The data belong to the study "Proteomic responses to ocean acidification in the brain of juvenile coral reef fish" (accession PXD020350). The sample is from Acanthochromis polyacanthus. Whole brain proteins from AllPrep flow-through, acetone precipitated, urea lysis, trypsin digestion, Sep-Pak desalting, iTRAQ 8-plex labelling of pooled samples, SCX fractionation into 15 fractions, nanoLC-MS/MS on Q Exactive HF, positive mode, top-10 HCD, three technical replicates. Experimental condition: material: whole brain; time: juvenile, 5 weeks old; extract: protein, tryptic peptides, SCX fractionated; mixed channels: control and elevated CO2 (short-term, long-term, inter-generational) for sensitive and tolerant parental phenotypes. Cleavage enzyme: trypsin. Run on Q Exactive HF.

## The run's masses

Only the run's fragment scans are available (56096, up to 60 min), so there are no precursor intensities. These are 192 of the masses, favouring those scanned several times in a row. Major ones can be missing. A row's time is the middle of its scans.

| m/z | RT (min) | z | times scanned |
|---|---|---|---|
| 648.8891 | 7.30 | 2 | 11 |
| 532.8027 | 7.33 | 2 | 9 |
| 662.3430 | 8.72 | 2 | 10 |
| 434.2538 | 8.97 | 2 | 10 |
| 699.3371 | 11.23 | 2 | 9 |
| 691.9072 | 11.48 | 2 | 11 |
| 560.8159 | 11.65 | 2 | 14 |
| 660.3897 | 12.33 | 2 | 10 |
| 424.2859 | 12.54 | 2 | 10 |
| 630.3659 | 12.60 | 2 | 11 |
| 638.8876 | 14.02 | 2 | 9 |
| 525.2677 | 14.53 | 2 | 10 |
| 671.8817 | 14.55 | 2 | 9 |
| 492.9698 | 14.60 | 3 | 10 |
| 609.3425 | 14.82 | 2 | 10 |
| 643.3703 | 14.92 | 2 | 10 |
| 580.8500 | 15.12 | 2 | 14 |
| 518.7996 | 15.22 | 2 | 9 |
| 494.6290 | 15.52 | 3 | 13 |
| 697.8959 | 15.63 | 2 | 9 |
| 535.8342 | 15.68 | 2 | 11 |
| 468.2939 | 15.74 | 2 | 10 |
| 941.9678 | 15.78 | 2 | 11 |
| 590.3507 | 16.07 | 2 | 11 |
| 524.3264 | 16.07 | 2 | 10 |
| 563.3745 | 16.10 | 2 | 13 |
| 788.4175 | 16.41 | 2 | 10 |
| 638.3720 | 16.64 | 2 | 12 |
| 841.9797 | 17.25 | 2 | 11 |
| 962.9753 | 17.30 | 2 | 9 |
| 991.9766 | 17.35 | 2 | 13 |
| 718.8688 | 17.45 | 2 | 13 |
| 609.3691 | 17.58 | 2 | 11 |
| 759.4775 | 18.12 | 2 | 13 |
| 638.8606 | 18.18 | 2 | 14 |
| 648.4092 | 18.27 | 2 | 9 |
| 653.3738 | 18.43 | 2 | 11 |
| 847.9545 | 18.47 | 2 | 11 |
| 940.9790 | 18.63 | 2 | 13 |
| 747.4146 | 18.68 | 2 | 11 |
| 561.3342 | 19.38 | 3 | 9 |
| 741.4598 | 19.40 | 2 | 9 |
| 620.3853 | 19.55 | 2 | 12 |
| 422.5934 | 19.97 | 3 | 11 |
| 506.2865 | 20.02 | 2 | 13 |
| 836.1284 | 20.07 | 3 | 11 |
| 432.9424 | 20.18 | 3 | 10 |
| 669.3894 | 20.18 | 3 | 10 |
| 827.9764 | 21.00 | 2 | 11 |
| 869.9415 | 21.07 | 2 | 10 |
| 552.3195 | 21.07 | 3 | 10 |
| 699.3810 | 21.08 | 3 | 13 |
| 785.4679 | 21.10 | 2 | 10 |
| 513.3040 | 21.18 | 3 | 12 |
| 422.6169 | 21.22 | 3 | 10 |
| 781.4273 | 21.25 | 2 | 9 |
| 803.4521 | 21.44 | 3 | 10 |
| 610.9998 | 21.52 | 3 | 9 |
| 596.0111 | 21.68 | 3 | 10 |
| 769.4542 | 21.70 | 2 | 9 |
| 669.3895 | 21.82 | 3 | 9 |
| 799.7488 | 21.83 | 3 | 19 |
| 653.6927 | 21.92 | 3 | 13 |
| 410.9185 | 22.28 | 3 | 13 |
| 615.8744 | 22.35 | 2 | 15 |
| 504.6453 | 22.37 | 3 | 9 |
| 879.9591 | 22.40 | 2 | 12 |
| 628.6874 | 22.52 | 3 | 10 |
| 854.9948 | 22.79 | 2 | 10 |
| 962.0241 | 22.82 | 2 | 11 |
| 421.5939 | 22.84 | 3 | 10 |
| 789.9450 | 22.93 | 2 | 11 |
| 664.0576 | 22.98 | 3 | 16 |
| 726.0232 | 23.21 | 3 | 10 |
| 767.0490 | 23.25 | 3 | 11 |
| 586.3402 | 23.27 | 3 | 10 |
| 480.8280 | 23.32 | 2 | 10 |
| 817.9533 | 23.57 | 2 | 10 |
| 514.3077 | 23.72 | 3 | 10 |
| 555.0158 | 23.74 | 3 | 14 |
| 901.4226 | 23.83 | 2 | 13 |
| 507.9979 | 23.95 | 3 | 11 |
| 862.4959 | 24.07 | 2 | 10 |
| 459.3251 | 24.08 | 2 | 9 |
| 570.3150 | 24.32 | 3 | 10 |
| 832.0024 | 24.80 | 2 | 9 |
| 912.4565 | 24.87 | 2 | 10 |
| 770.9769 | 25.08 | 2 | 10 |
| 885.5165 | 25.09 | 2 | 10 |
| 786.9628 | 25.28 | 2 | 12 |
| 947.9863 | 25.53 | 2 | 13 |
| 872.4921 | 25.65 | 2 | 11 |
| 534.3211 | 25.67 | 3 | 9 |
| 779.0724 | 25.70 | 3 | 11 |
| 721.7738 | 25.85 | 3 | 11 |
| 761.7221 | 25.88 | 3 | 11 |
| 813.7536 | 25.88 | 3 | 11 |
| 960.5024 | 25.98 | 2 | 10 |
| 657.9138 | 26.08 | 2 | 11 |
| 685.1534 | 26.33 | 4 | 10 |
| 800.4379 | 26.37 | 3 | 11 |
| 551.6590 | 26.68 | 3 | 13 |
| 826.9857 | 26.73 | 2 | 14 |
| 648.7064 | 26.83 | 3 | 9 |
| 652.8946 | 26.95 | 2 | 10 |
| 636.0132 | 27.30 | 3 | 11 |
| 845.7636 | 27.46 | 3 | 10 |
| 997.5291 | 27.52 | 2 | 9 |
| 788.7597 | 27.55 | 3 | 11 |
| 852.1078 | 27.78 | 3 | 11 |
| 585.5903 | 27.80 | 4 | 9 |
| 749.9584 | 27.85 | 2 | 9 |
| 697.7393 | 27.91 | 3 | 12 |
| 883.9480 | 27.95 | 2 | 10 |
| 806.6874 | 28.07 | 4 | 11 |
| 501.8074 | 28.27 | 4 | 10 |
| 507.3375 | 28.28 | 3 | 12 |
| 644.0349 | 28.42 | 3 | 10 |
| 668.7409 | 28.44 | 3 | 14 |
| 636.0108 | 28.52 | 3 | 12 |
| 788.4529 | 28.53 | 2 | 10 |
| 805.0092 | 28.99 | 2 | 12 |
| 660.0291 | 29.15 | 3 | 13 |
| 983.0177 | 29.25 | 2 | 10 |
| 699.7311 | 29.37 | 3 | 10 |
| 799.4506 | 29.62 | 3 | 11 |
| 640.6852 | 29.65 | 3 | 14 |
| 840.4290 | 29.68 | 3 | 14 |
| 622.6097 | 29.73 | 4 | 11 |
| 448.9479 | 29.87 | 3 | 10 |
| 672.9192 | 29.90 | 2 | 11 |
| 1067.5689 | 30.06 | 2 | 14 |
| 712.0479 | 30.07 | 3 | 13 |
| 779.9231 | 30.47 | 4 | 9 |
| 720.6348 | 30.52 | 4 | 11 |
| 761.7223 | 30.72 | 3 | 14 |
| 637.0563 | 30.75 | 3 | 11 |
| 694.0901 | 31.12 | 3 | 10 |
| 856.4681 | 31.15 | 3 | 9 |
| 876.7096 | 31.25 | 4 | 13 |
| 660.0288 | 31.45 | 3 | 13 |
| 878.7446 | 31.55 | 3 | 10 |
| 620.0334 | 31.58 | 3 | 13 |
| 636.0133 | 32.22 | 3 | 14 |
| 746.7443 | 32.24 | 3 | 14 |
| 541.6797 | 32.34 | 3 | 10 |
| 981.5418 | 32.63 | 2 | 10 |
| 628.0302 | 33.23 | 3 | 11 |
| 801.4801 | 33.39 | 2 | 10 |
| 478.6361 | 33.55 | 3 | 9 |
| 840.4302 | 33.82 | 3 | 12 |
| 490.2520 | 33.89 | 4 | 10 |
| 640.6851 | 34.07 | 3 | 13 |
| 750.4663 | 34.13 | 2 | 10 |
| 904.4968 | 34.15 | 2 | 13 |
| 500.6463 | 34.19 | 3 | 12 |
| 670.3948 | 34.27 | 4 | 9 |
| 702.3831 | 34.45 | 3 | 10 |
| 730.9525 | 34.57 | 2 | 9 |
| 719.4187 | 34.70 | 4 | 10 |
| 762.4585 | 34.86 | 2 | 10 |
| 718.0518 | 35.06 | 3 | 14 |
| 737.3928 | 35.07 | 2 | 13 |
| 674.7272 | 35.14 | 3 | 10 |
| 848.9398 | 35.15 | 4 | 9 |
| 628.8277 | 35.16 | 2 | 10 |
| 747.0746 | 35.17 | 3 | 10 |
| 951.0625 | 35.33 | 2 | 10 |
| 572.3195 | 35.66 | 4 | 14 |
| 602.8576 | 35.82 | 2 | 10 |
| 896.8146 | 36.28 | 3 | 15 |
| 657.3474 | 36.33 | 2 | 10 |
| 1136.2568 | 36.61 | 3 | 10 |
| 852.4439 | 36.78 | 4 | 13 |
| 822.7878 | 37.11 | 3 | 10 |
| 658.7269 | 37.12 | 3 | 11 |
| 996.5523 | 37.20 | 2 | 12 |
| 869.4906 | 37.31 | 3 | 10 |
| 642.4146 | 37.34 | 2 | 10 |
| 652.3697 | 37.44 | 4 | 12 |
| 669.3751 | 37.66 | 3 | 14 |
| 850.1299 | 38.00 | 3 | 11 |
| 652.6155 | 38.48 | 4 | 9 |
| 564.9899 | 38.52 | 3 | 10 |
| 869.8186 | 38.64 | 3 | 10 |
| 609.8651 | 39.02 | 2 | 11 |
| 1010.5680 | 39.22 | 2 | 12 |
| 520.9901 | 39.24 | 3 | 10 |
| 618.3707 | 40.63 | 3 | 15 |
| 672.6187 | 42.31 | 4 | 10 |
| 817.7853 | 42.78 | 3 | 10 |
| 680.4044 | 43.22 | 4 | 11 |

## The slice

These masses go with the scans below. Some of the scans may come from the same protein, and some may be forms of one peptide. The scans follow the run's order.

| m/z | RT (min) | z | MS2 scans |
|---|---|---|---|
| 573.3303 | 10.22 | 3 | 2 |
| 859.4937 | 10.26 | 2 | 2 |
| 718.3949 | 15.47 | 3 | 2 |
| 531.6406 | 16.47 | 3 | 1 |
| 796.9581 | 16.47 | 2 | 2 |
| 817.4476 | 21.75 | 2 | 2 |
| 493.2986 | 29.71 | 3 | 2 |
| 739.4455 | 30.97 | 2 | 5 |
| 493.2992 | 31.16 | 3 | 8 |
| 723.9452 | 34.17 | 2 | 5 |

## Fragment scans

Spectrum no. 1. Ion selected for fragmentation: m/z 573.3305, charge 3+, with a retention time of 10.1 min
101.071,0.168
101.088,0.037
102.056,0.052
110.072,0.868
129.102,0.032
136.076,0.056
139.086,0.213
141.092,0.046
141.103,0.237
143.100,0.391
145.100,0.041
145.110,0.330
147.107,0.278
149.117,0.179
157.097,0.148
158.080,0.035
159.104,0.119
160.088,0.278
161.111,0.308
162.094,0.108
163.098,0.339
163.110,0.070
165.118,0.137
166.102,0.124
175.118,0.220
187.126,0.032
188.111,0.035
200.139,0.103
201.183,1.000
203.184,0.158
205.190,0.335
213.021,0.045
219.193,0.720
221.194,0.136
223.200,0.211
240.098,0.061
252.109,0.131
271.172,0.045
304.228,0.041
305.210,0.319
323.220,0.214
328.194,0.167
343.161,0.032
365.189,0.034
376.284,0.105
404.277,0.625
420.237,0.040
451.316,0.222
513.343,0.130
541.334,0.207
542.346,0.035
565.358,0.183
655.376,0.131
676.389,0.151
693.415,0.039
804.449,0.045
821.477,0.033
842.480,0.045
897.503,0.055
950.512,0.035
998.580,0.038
ID: (itraq8)-VHNLEQQNK(itraq8) (prob. 0.99)
Protein: Neuronal intermediate filament family member 1 (A0A3Q1FXX1)
Fragment annotation: 101.071: immonium Q, 102.056: immonium E, 110.072: immonium H, 271.172: b_2^2+, 305.210: whole tag, 328.194: b_3^2+, 365.189: int(HNL), 376.284: a_1, 404.277: b_1, 451.316: y_1, 513.343: a_2, 541.334: b_2, 565.358: y_2, 655.376: b_3, 676.389: y_3-NH3, 693.415: y_3, 804.449: y_4-NH3, 821.477: y_4, 897.503: b_5, 950.512: y_5

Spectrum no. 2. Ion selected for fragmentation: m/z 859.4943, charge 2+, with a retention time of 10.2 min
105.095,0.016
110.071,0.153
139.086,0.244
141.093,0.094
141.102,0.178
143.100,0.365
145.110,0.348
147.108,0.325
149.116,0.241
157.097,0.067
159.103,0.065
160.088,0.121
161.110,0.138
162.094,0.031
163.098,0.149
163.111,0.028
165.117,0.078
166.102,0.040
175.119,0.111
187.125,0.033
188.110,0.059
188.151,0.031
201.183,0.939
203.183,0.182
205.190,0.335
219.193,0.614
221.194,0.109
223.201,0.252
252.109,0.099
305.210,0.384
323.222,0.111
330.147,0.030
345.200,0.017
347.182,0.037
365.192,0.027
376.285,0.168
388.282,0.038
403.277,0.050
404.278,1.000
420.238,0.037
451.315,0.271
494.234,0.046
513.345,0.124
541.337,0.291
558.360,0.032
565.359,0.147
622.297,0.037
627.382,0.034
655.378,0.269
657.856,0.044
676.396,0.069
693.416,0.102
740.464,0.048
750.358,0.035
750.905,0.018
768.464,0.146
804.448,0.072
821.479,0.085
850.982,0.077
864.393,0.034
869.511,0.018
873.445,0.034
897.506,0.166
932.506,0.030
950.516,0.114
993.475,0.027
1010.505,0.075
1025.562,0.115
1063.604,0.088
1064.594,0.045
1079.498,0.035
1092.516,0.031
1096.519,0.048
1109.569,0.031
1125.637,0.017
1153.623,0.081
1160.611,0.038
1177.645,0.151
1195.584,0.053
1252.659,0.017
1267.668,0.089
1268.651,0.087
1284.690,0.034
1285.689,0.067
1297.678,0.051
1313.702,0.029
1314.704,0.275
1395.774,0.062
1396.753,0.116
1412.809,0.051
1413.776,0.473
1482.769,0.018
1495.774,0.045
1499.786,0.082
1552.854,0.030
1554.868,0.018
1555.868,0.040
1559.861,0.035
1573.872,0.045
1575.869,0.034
Same neutral mass as scan 1, at another charge and at about the same time. Shared peaks include scan 1's b_2, b_3, b_5, y_1, y_2, y_3, y_4 and y_5.
ID: (itraq8)-VHNLEQQNK(itraq8) (prob. 0.99)
Protein: Neuronal intermediate filament family member 1 (A0A3Q1FXX1)
Fragment annotation: 110.071: immonium H, 305.210: whole tag, 365.192: int(HNL), 376.285: a_1, 404.278: b_1, 451.315: y_1, 494.234: int(HNLE), 513.345: a_2, 541.337: b_2, 565.359: y_2, 627.382: a_3, 655.378: b_3, 657.856: y_8^2+, 676.396: y_3-NH3, 693.416: y_3, 740.464: a_4, 768.464: b_4, 804.448: y_4-NH3, 821.479: y_4, 850.982: precursor-NH3^2+, 869.511: a_5, 897.506: b_5, 932.506: y_5-H2O, 950.516: y_5, 1025.562: b_6, 1063.604: y_6, 1153.623: b_7, 1160.611: y_7-NH3, 1177.645: y_7, 1267.668: b_8, 1297.678: y_8-NH3, 1314.704: y_8

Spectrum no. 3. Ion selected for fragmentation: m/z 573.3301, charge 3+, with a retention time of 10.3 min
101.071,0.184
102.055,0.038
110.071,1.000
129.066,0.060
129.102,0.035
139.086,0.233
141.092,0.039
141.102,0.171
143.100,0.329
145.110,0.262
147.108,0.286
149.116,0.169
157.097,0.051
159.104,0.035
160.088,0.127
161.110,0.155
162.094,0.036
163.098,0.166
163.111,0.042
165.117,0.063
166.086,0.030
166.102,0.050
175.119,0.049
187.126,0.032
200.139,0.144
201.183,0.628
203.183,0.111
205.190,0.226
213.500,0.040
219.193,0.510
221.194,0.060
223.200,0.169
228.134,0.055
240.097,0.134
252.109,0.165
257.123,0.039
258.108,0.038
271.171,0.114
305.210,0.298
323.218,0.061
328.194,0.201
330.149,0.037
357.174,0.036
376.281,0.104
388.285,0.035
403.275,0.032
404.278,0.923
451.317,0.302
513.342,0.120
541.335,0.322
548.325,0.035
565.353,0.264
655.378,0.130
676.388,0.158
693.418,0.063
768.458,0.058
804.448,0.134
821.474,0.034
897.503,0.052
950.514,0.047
The same precursor as scan 1 and at about the same time. The peaks in common include that scan's b_3, b_3^2+, b_5, y_1, y_2, y_3, y_4 and y_5.
ID: (itraq8)-VHNLEQQNK(itraq8) (prob. 0.99)
Protein: Neuronal intermediate filament family member 1 (A0A3Q1FXX1)
Fragment annotation: 101.071: immonium Q, 102.055: immonium E, 110.071: immonium H, 200.139: int(NL-CO), 228.134: int(NL), 240.097: int(EQ-H2O), 252.109: int(HN), 257.123: int(QQ), 258.108: int(EQ), 271.171: b_2^2+, 305.210: whole tag, 328.194: b_3^2+, 357.174: int(NLE), 376.281: a_1, 404.278: b_1, 451.317: y_1, 513.342: a_2, 541.335: b_2, 548.325: y_2-NH3, 565.353: y_2, 655.378: b_3, 676.388: y_3-NH3, 693.418: y_3, 768.458: b_4, 804.448: y_4-NH3, 821.474: y_4, 897.503: b_5, 950.514: y_5

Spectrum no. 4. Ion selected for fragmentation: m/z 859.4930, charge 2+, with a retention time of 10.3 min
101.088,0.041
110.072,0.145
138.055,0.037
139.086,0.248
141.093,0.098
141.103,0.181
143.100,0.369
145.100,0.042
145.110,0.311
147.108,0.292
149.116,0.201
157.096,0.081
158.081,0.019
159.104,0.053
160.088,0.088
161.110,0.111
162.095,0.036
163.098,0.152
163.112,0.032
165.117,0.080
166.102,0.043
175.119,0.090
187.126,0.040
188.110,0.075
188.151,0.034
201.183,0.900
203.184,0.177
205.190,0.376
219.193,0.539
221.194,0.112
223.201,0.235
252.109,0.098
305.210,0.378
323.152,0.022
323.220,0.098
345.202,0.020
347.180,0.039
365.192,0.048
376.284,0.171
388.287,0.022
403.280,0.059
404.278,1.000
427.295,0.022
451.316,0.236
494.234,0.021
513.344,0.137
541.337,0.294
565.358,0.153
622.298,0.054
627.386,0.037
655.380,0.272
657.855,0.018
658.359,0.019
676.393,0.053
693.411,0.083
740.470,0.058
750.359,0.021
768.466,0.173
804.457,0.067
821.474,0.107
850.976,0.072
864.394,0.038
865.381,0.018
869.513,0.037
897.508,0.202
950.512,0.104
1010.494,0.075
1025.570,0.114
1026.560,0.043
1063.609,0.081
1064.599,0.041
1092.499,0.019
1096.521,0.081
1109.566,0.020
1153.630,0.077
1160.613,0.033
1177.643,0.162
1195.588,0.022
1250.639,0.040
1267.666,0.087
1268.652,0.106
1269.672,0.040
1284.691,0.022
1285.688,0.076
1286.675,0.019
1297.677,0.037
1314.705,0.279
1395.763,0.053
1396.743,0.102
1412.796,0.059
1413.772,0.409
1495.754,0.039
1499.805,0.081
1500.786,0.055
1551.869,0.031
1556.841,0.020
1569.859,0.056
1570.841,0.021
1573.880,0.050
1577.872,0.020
Same neutral mass as scan 1, at another charge and at about the same time. The peaks in common include scan 1's b_2, b_3, b_5, y_1, y_2, y_3, y_4 and y_5.
ID: (itraq8)-VHNLEQQNK(itraq8) (prob. 0.99)
Protein: Neuronal intermediate filament family member 1 (A0A3Q1FXX1)
Fragment annotation: 110.072: immonium H, 305.210: whole tag, 365.192: int(HNL), 376.284: a_1, 404.278: b_1, 451.316: y_1, 494.234: int(HNLE), 513.344: a_2, 541.337: b_2, 565.358: y_2, 627.386: a_3, 655.380: b_3, 657.855: y_8^2+, 658.359: y_8^2+ M+1, 676.393: y_3-NH3, 693.411: y_3, 740.470: a_4, 768.466: b_4, 804.457: y_4-NH3, 821.474: y_4, 850.976: precursor-NH3^2+, 869.513: a_5, 897.508: b_5, 950.512: y_5, 1025.570: b_6, 1063.609: y_6, 1153.630: b_7, 1160.613: y_7-NH3, 1177.643: y_7, 1250.639: b_8-NH3, 1267.666: b_8, 1297.677: y_8-NH3, 1314.705: y_8

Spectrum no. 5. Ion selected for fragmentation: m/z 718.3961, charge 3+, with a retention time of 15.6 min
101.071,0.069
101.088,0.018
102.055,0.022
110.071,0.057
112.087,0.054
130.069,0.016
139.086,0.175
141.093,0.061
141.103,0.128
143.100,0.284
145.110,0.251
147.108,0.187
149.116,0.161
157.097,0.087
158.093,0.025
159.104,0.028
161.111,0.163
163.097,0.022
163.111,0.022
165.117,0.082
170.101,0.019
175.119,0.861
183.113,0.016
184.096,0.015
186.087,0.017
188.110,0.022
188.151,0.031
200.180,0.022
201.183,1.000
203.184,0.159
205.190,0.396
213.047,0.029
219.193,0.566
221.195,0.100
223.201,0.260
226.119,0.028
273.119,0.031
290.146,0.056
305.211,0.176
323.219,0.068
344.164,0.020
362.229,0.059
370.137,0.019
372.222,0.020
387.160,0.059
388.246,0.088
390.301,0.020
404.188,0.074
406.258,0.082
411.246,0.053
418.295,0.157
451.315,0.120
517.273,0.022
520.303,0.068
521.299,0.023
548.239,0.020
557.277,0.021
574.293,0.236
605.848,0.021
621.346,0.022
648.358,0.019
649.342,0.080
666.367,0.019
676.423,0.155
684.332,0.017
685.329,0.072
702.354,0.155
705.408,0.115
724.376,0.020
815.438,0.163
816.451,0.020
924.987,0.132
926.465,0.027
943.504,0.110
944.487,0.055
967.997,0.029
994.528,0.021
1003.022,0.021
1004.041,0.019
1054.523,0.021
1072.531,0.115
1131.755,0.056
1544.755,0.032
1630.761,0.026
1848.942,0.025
ID: (itraq8)-TNEK(itraq8)EQLQGLNDR (prob. 0.99)
Protein: Neuronal intermediate filament family member 1 (A0A3Q1FXX1)
Fragment annotation: 101.071: immonium Q, 102.055: immonium E, 112.087: immonium R-NH3, 158.093: y_1-NH3, 175.119: y_1, 273.119: y_2-NH3, 290.146: y_2, 305.211: whole tag, 387.160: y_3-NH3, 404.188: y_3, 406.258: b_1, 517.273: y_4, 520.303: b_2, 574.293: y_5, 605.848: b_5^2+, 621.346: a_3, 649.342: b_3, 684.332: y_6-H2O, 685.329: y_6-NH3, 702.354: y_6, 815.438: y_7, 926.465: y_8-NH3, 943.504: y_8, 1054.523: y_9-H2O, 1072.531: y_9

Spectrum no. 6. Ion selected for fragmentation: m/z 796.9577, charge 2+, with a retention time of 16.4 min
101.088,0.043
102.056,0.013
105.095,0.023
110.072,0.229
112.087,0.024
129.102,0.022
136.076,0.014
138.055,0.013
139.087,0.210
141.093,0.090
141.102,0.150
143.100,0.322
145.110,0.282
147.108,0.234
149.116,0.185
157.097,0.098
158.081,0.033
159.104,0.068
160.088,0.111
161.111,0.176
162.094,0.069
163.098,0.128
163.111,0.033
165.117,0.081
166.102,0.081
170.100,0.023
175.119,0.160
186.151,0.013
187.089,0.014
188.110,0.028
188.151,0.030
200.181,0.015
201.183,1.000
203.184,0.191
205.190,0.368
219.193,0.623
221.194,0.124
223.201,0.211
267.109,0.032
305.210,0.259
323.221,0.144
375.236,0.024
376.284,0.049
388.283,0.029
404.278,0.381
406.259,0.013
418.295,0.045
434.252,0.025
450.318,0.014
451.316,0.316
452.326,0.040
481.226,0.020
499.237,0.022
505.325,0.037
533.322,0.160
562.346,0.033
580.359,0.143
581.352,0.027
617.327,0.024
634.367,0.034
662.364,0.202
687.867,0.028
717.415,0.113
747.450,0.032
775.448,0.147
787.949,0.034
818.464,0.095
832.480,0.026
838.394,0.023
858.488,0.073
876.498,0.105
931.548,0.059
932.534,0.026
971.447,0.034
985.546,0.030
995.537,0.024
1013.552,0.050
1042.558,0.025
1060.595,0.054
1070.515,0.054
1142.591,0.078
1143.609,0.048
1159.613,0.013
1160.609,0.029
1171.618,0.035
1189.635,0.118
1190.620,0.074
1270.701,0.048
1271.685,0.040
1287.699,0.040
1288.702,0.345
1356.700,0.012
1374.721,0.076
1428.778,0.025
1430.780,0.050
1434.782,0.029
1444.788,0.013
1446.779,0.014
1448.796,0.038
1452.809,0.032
ID: (itraq8)-VEELTHEK(itraq8) (prob. 0.99)
Protein: Neuronal intermediate filament family member 1 (A0A3Q1FXX1)
Fragment annotation: 102.056: immonium E, 110.072: immonium H, 305.210: whole tag, 376.284: a_1, 404.278: b_1, 451.316: y_1, 505.325: a_2, 533.322: b_2, 562.346: y_2-H2O, 580.359: y_2, 634.367: a_3, 662.364: b_3, 717.415: y_3, 747.450: a_4, 775.448: b_4, 787.949: precursor-H2O^2+, 818.464: y_4, 858.488: b_5-H2O, 876.498: b_5, 931.548: y_5, 995.537: b_6-H2O, 1013.552: b_6, 1060.595: y_6, 1142.591: b_7, 1171.618: y_7-H2O, 1189.635: y_7

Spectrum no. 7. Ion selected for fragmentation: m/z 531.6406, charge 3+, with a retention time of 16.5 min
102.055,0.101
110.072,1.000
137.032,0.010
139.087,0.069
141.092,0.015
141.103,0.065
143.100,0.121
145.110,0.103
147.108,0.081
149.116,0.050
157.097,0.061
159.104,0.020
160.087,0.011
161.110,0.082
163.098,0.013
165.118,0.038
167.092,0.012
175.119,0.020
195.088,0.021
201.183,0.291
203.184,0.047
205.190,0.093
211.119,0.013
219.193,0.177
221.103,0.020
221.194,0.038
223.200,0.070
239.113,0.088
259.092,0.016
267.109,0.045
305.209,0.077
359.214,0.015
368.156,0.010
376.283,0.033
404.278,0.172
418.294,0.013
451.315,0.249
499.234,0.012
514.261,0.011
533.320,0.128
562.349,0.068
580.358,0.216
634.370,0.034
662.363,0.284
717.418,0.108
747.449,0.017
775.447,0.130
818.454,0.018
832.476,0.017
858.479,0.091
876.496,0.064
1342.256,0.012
The same neutral mass as scan 6, in a different charge state and at about the same time. Shared peaks include scan 6's b_2, b_3, b_4, b_5, y_1, y_2, y_3 and y_4.
ID: (itraq8)-VEELTHEK(itraq8) (prob. 0.99)
Protein: Neuronal intermediate filament family member 1 (A0A3Q1FXX1)
Fragment annotation: 102.055: immonium E, 110.072: immonium H, 211.119: int(TH-CO), 221.103: int(TH-H2O), 239.113: int(TH), 259.092: int(EE), 267.109: int(HE), 305.209: whole tag, 359.214: y_3^2+, 368.156: int(THE), 376.283: a_1, 404.278: b_1, 451.315: y_1, 533.320: b_2, 562.349: y_2-H2O, 580.358: y_2, 634.370: a_3, 662.363: b_3, 717.418: y_3, 747.449: a_4, 775.447: b_4, 818.454: y_4, 858.479: b_5-H2O, 876.496: b_5

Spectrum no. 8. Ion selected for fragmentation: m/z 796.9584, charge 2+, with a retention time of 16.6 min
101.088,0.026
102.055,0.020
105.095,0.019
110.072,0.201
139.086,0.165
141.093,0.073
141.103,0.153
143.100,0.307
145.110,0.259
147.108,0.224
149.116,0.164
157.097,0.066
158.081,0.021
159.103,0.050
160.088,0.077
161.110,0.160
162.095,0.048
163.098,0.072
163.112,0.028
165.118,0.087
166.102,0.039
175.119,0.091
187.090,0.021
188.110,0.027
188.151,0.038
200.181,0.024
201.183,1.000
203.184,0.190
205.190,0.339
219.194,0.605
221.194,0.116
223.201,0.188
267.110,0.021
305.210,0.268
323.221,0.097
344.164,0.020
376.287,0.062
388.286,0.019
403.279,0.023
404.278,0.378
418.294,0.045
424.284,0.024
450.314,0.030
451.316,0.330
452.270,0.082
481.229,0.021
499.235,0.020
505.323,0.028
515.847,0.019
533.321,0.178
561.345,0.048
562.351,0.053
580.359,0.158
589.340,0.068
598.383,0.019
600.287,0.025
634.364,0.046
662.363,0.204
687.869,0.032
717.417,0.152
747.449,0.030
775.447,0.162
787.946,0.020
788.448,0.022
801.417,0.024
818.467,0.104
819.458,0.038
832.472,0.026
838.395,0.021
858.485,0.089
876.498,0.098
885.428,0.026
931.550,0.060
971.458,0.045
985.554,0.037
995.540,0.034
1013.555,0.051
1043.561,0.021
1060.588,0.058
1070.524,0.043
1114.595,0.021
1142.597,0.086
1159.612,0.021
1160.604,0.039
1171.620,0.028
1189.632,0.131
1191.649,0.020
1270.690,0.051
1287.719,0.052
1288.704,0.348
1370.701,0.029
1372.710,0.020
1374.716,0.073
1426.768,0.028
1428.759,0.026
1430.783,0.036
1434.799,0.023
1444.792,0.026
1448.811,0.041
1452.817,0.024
Same precursor as scan 6 and at about the same time. Shared peaks include scan 6's b_7, y_1, y_2, y_3, y_4, y_5, y_6 and y_7.
ID: (itraq8)-VEELTHEK(itraq8) (prob. 0.99)
Protein: Neuronal intermediate filament family member 1 (A0A3Q1FXX1)
Fragment annotation: 102.055: immonium E, 110.072: immonium H, 305.210: whole tag, 376.287: a_1, 404.278: b_1, 451.316: y_1, 505.323: a_2, 533.321: b_2, 562.351: y_2-H2O, 580.359: y_2, 634.364: a_3, 662.363: b_3, 717.417: y_3, 747.449: a_4, 775.447: b_4, 787.946: precursor-H2O^2+, 788.448: precursor-NH3^2+, 818.467: y_4, 858.485: b_5-H2O, 876.498: b_5, 931.550: y_5, 985.554: a_6, 995.540: b_6-H2O, 1013.555: b_6, 1043.561: y_6-NH3, 1060.588: y_6, 1114.595: a_7, 1142.597: b_7, 1171.620: y_7-H2O, 1189.632: y_7

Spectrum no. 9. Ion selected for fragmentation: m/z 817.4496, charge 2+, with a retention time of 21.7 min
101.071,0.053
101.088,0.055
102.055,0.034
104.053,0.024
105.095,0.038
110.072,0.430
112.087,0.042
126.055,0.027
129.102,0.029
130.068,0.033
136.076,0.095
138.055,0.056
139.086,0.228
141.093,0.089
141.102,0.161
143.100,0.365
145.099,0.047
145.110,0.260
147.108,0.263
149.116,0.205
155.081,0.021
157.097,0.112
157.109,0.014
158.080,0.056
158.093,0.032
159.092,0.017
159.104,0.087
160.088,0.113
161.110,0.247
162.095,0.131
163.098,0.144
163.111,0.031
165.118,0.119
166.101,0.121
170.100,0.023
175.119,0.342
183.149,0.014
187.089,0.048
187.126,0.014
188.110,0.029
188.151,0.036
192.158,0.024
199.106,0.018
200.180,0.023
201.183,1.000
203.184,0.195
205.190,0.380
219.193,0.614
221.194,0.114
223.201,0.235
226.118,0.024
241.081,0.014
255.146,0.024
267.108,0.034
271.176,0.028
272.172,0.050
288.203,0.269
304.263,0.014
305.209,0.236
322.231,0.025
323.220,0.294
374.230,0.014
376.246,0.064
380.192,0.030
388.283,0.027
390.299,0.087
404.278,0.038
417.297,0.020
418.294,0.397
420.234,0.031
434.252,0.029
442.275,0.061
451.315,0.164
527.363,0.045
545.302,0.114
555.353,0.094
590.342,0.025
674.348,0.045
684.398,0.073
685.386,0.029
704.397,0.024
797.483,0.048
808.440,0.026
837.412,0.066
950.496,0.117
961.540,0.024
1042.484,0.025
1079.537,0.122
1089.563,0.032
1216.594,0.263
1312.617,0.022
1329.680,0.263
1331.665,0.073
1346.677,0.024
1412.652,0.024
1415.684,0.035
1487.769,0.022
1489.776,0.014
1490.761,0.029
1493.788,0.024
ID: (itraq8)-LHELYEQEIR (prob. 0.99)
Protein: Neuronal intermediate filament family member 1 (A0A3Q1FXX1)
Fragment annotation: 101.071: immonium Q, 102.055: immonium E, 110.072: immonium H, 112.087: immonium R-NH3, 136.076: immonium Y, 157.109: y_1-H2O, 158.093: y_1-NH3, 175.119: y_1, 271.176: y_2-NH3, 288.203: y_2, 380.192: int(HEL), 390.299: a_1, 418.294: b_1, 527.363: a_2, 545.302: y_4, 555.353: b_2, 674.348: y_5, 684.398: b_3, 797.483: b_4, 808.440: precursor-H2O^2+, 837.412: y_6, 950.496: y_7, 1079.537: y_8, 1216.594: y_9, 1329.680: b_8-NH3, 1346.677: b_8

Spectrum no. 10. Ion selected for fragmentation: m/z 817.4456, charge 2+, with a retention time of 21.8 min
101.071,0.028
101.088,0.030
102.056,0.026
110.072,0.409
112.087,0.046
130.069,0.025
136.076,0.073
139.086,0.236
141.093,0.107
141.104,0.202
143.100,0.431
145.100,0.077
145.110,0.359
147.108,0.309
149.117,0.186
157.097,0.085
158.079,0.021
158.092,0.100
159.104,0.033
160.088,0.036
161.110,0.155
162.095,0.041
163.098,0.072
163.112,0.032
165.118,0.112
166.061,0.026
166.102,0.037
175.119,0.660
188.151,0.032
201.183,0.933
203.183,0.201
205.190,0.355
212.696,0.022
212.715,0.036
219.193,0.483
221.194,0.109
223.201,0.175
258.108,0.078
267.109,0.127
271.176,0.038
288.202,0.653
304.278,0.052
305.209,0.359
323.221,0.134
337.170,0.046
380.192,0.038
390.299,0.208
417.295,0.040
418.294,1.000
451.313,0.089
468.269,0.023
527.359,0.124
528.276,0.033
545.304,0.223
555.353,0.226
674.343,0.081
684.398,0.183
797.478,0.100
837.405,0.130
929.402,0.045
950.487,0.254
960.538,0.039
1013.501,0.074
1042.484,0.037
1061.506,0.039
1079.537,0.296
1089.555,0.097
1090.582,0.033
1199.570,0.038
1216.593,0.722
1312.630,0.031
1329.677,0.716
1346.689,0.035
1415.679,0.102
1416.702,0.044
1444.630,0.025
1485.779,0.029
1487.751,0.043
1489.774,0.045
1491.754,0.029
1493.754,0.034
The same precursor as scan 9 and at about the same time. Recurring here: that scan's y_1, y_2, y_4, y_5, y_6, y_7, y_8 and y_9.
ID: (itraq8)-LHELYEQEIR (prob. 0.99)
Protein: Neuronal intermediate filament family member 1 (A0A3Q1FXX1)
Fragment annotation: 101.071: immonium Q, 102.056: immonium E, 110.072: immonium H, 112.087: immonium R-NH3, 136.076: immonium Y, 158.092: y_1-NH3, 175.119: y_1, 258.108: int(EQ), 267.109: int(HE), 271.176: y_2-NH3, 288.202: y_2, 305.209: whole tag, 380.192: int(HEL), 390.299: a_1, 418.294: b_1, 527.359: a_2, 528.276: y_4-NH3, 545.304: y_4, 555.353: b_2, 674.343: y_5, 684.398: b_3, 797.478: b_4, 837.405: y_6, 950.487: y_7, 960.538: b_5, 1061.506: y_8-H2O, 1079.537: y_8, 1199.570: y_9-NH3, 1216.593: y_9, 1329.677: b_8-NH3, 1346.689: b_8

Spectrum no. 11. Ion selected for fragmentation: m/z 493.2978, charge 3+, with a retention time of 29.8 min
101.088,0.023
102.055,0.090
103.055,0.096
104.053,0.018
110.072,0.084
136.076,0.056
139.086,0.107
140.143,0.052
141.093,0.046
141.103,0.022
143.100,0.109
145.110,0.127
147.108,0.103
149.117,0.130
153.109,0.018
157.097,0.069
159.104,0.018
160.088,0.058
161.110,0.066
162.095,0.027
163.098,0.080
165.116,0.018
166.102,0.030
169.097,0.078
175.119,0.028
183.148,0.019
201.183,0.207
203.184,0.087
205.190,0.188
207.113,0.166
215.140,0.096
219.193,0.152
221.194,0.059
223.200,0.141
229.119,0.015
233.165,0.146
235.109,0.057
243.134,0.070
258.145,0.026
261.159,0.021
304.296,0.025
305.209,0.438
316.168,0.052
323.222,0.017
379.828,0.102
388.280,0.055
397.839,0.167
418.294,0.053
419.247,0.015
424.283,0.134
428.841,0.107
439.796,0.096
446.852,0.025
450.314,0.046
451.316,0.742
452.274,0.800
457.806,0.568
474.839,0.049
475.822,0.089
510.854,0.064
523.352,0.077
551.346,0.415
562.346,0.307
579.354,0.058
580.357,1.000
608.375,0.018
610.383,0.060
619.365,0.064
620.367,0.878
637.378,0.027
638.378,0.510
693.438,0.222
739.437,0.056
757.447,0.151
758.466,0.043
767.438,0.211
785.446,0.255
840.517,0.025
ID: (itraq8)-FVSFIEK(itraq8) (prob. 0.99)
Protein: Neuronal intermediate filament family member 1 (A0A3Q1FXX1)
Fragment annotation: 102.055: immonium E, 207.113: int(SF-CO), 215.140: int(IE-CO), 233.165: int(FI-CO), 235.109: int(SF), 243.134: int(IE), 261.159: int(FI), 305.209: whole tag, 424.283: a_1, 451.316: y_1, 452.274: b_1, 523.352: a_2, 551.346: b_2, 562.346: y_2-H2O, 580.357: y_2, 610.383: a_3, 620.367: b_3-H2O, 638.378: b_3, 693.438: y_3, 739.437: precursor^2+, 757.447: a_4, 767.438: b_4-H2O, 785.446: b_4

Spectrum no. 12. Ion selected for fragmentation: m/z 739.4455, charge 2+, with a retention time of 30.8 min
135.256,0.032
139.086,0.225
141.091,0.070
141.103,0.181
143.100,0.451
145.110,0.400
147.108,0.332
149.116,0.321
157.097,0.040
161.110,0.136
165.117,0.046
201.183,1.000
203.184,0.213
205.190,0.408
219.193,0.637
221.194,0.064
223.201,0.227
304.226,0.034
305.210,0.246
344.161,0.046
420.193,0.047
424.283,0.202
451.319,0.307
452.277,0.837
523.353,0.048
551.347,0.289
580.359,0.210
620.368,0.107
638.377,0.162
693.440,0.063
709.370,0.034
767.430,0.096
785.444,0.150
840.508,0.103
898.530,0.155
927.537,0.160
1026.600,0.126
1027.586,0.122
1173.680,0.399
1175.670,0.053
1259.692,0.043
Same neutral mass as scan 11, at another charge. The peaks in common include that scan's b_1, b_2, b_3, b_4, y_1, y_2 and y_3.
ID: (itraq8)-FVSFIEK(itraq8) (prob. 0.99)
Protein: Neuronal intermediate filament family member 1 (A0A3Q1FXX1)
Fragment annotation: 305.210: whole tag, 424.283: a_1, 451.319: y_1, 452.277: b_1, 523.353: a_2, 551.347: b_2, 580.359: y_2, 620.368: b_3-H2O, 638.377: b_3, 693.440: y_3, 767.430: b_4-H2O, 785.444: b_4, 840.508: y_4, 898.530: b_5, 927.537: y_5, 1026.600: y_6, 1027.586: b_6

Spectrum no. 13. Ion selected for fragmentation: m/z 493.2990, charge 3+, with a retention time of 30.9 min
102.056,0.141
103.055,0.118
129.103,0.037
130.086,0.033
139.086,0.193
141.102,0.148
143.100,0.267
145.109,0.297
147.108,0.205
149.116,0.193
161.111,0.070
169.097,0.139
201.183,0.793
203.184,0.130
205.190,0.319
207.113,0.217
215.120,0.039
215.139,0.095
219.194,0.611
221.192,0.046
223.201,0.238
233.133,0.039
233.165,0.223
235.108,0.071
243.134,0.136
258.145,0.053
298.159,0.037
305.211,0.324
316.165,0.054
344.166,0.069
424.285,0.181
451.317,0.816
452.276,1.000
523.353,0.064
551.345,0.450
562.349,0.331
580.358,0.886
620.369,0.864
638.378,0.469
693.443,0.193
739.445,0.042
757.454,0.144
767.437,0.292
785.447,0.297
The same neutral mass as scan 12, at another charge and at about the same time. Recurring here: scan 12's b_1, b_2, b_3, b_4, y_1, y_2 and y_3.
ID: (itraq8)-FVSFIEK(itraq8) (prob. 0.99)
Protein: Neuronal intermediate filament family member 1 (A0A3Q1FXX1)
Fragment annotation: 102.056: immonium E, 207.113: int(SF-CO), 215.139: int(IE-CO), 235.108: int(SF), 243.134: int(IE), 305.211: whole tag, 424.285: a_1, 451.317: y_1, 452.276: b_1, 523.353: a_2, 551.345: b_2, 562.349: y_2-H2O, 580.358: y_2, 620.369: b_3-H2O, 638.378: b_3, 693.443: y_3, 739.445: precursor^2+, 757.454: a_4, 767.437: b_4-H2O, 785.447: b_4

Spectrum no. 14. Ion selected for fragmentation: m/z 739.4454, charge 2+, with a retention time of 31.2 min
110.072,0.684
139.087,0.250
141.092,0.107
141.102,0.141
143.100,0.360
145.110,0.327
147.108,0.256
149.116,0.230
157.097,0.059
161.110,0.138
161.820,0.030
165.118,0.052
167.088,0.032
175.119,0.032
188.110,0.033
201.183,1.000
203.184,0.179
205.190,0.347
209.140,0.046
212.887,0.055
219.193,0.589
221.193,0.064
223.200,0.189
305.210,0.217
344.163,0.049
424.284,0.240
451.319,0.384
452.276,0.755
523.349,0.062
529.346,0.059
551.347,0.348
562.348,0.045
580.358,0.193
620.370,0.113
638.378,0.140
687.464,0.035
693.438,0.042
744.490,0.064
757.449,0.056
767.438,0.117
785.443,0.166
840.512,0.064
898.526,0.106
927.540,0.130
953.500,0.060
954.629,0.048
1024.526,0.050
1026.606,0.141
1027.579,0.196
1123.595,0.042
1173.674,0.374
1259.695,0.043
The same precursor as scan 12 and at about the same time. The peaks in common include scan 12's b_5, b_6, y_1, y_2, y_3, y_4, y_5 and y_6.
ID: (itraq8)-FVSFIEK(itraq8) (prob. 0.99)
Protein: Neuronal intermediate filament family member 1 (A0A3Q1FXX1)
Fragment annotation: 305.210: whole tag, 424.284: a_1, 451.319: y_1, 452.276: b_1, 523.349: a_2, 551.347: b_2, 562.348: y_2-H2O, 580.358: y_2, 620.370: b_3-H2O, 638.378: b_3, 693.438: y_3, 757.449: a_4, 767.438: b_4-H2O, 785.443: b_4, 840.512: y_4, 898.526: b_5, 927.540: y_5, 1026.606: y_6, 1027.579: b_6
Likely also present: (itraq8)-GLIVGPIHVAPPDDAVALR/3 at m/z 738.77, with 175.119: y_1, 529.346: y_5, 687.464: b_4, 744.490: b_5, 953.500: y_9, 954.629: b_7

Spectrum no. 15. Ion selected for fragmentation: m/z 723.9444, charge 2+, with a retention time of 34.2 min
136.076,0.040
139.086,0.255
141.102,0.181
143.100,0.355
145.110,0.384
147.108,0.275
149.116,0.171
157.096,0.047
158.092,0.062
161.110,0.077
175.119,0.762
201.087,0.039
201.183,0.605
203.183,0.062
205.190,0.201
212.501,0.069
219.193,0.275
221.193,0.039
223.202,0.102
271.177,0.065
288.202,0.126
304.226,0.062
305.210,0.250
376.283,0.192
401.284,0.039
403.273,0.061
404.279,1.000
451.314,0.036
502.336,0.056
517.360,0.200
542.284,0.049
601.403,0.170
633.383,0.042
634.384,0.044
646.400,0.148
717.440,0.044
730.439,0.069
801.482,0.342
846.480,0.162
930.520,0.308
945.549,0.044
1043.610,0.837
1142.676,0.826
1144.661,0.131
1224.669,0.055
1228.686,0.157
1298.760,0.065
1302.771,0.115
ID: (itraq8)-VLEAEVTLLR (prob. 0.99)
Protein: Neuronal intermediate filament family member 1 (A0A3Q1FXX1)
Fragment annotation: 158.092: y_1-NH3, 175.119: y_1, 201.087: int(EA), 271.177: y_2-NH3, 288.202: y_2, 305.210: whole tag, 376.283: a_1, 401.284: y_3, 404.279: b_1, 502.336: y_4, 517.360: b_2, 601.403: y_5, 646.400: b_3, 717.440: b_4, 730.439: y_6, 801.482: y_7, 846.480: b_5, 930.520: y_8, 945.549: b_6, 1043.610: y_9

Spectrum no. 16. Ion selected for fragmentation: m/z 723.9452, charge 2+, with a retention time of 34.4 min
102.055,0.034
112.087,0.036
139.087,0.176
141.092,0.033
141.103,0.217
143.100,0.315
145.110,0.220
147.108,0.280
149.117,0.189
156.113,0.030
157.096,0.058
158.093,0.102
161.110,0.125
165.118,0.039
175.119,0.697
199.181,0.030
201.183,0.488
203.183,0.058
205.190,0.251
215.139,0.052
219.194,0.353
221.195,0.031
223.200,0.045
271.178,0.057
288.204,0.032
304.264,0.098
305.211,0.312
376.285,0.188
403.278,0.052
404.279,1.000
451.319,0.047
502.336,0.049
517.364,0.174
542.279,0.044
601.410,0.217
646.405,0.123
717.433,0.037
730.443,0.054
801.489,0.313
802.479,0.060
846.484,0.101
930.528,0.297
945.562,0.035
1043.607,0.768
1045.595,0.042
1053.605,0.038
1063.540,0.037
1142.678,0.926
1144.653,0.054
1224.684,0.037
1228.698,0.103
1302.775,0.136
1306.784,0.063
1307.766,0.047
Same precursor as scan 15 and at about the same time. The peaks in common include that scan's y_1, y_2, y_4, y_5, y_6, y_7, y_8 and y_9.
ID: (itraq8)-VLEAEVTLLR (prob. 0.99)
Protein: Neuronal intermediate filament family member 1 (A0A3Q1FXX1)
Fragment annotation: 102.055: immonium E, 112.087: immonium R-NH3, 158.093: y_1-NH3, 175.119: y_1, 215.139: int(TL), 271.178: y_2-NH3, 288.204: y_2, 305.211: whole tag, 376.285: a_1, 404.279: b_1, 502.336: y_4, 517.364: b_2, 601.410: y_5, 646.405: b_3, 717.433: b_4, 730.443: y_6, 801.489: y_7, 846.484: b_5, 930.528: y_8, 945.562: b_6, 1043.607: y_9

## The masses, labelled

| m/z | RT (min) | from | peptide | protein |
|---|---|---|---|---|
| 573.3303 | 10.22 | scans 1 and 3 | (itraq8)-VHNLEQQNK(itraq8) | Neuronal intermediate filament family member 1 (A0A3Q1FXX1) |
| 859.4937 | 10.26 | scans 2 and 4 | (itraq8)-VHNLEQQNK(itraq8) | Neuronal intermediate filament family member 1 (A0A3Q1FXX1) |
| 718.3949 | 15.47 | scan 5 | (itraq8)-TNEK(itraq8)EQLQGLNDR | Neuronal intermediate filament family member 1 (A0A3Q1FXX1) |
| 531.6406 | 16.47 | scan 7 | (itraq8)-VEELTHEK(itraq8) | Neuronal intermediate filament family member 1 (A0A3Q1FXX1) |
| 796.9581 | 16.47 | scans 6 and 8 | (itraq8)-VEELTHEK(itraq8) | Neuronal intermediate filament family member 1 (A0A3Q1FXX1) |
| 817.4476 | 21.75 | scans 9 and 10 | (itraq8)-LHELYEQEIR | Neuronal intermediate filament family member 1 (A0A3Q1FXX1) |
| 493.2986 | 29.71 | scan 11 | (itraq8)-FVSFIEK(itraq8) | Neuronal intermediate filament family member 1 (A0A3Q1FXX1) |
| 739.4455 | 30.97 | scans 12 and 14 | (itraq8)-FVSFIEK(itraq8) | Neuronal intermediate filament family member 1 (A0A3Q1FXX1) |
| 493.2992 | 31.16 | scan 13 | (itraq8)-FVSFIEK(itraq8) | Neuronal intermediate filament family member 1 (A0A3Q1FXX1) |
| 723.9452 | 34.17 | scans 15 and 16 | (itraq8)-VLEAEVTLLR | Neuronal intermediate filament family member 1 (A0A3Q1FXX1) |

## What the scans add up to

- Scans 1, 2, 3, 4, 5, 6, 7, 8, 9, 10, 11, 12, 13, 14, 15 and 16: 6 peptides of Neuronal intermediate filament family member 1 (A0A3Q1FXX1). These scans cover residues 94-132, 141-150 and 156-163 of its 524 residues.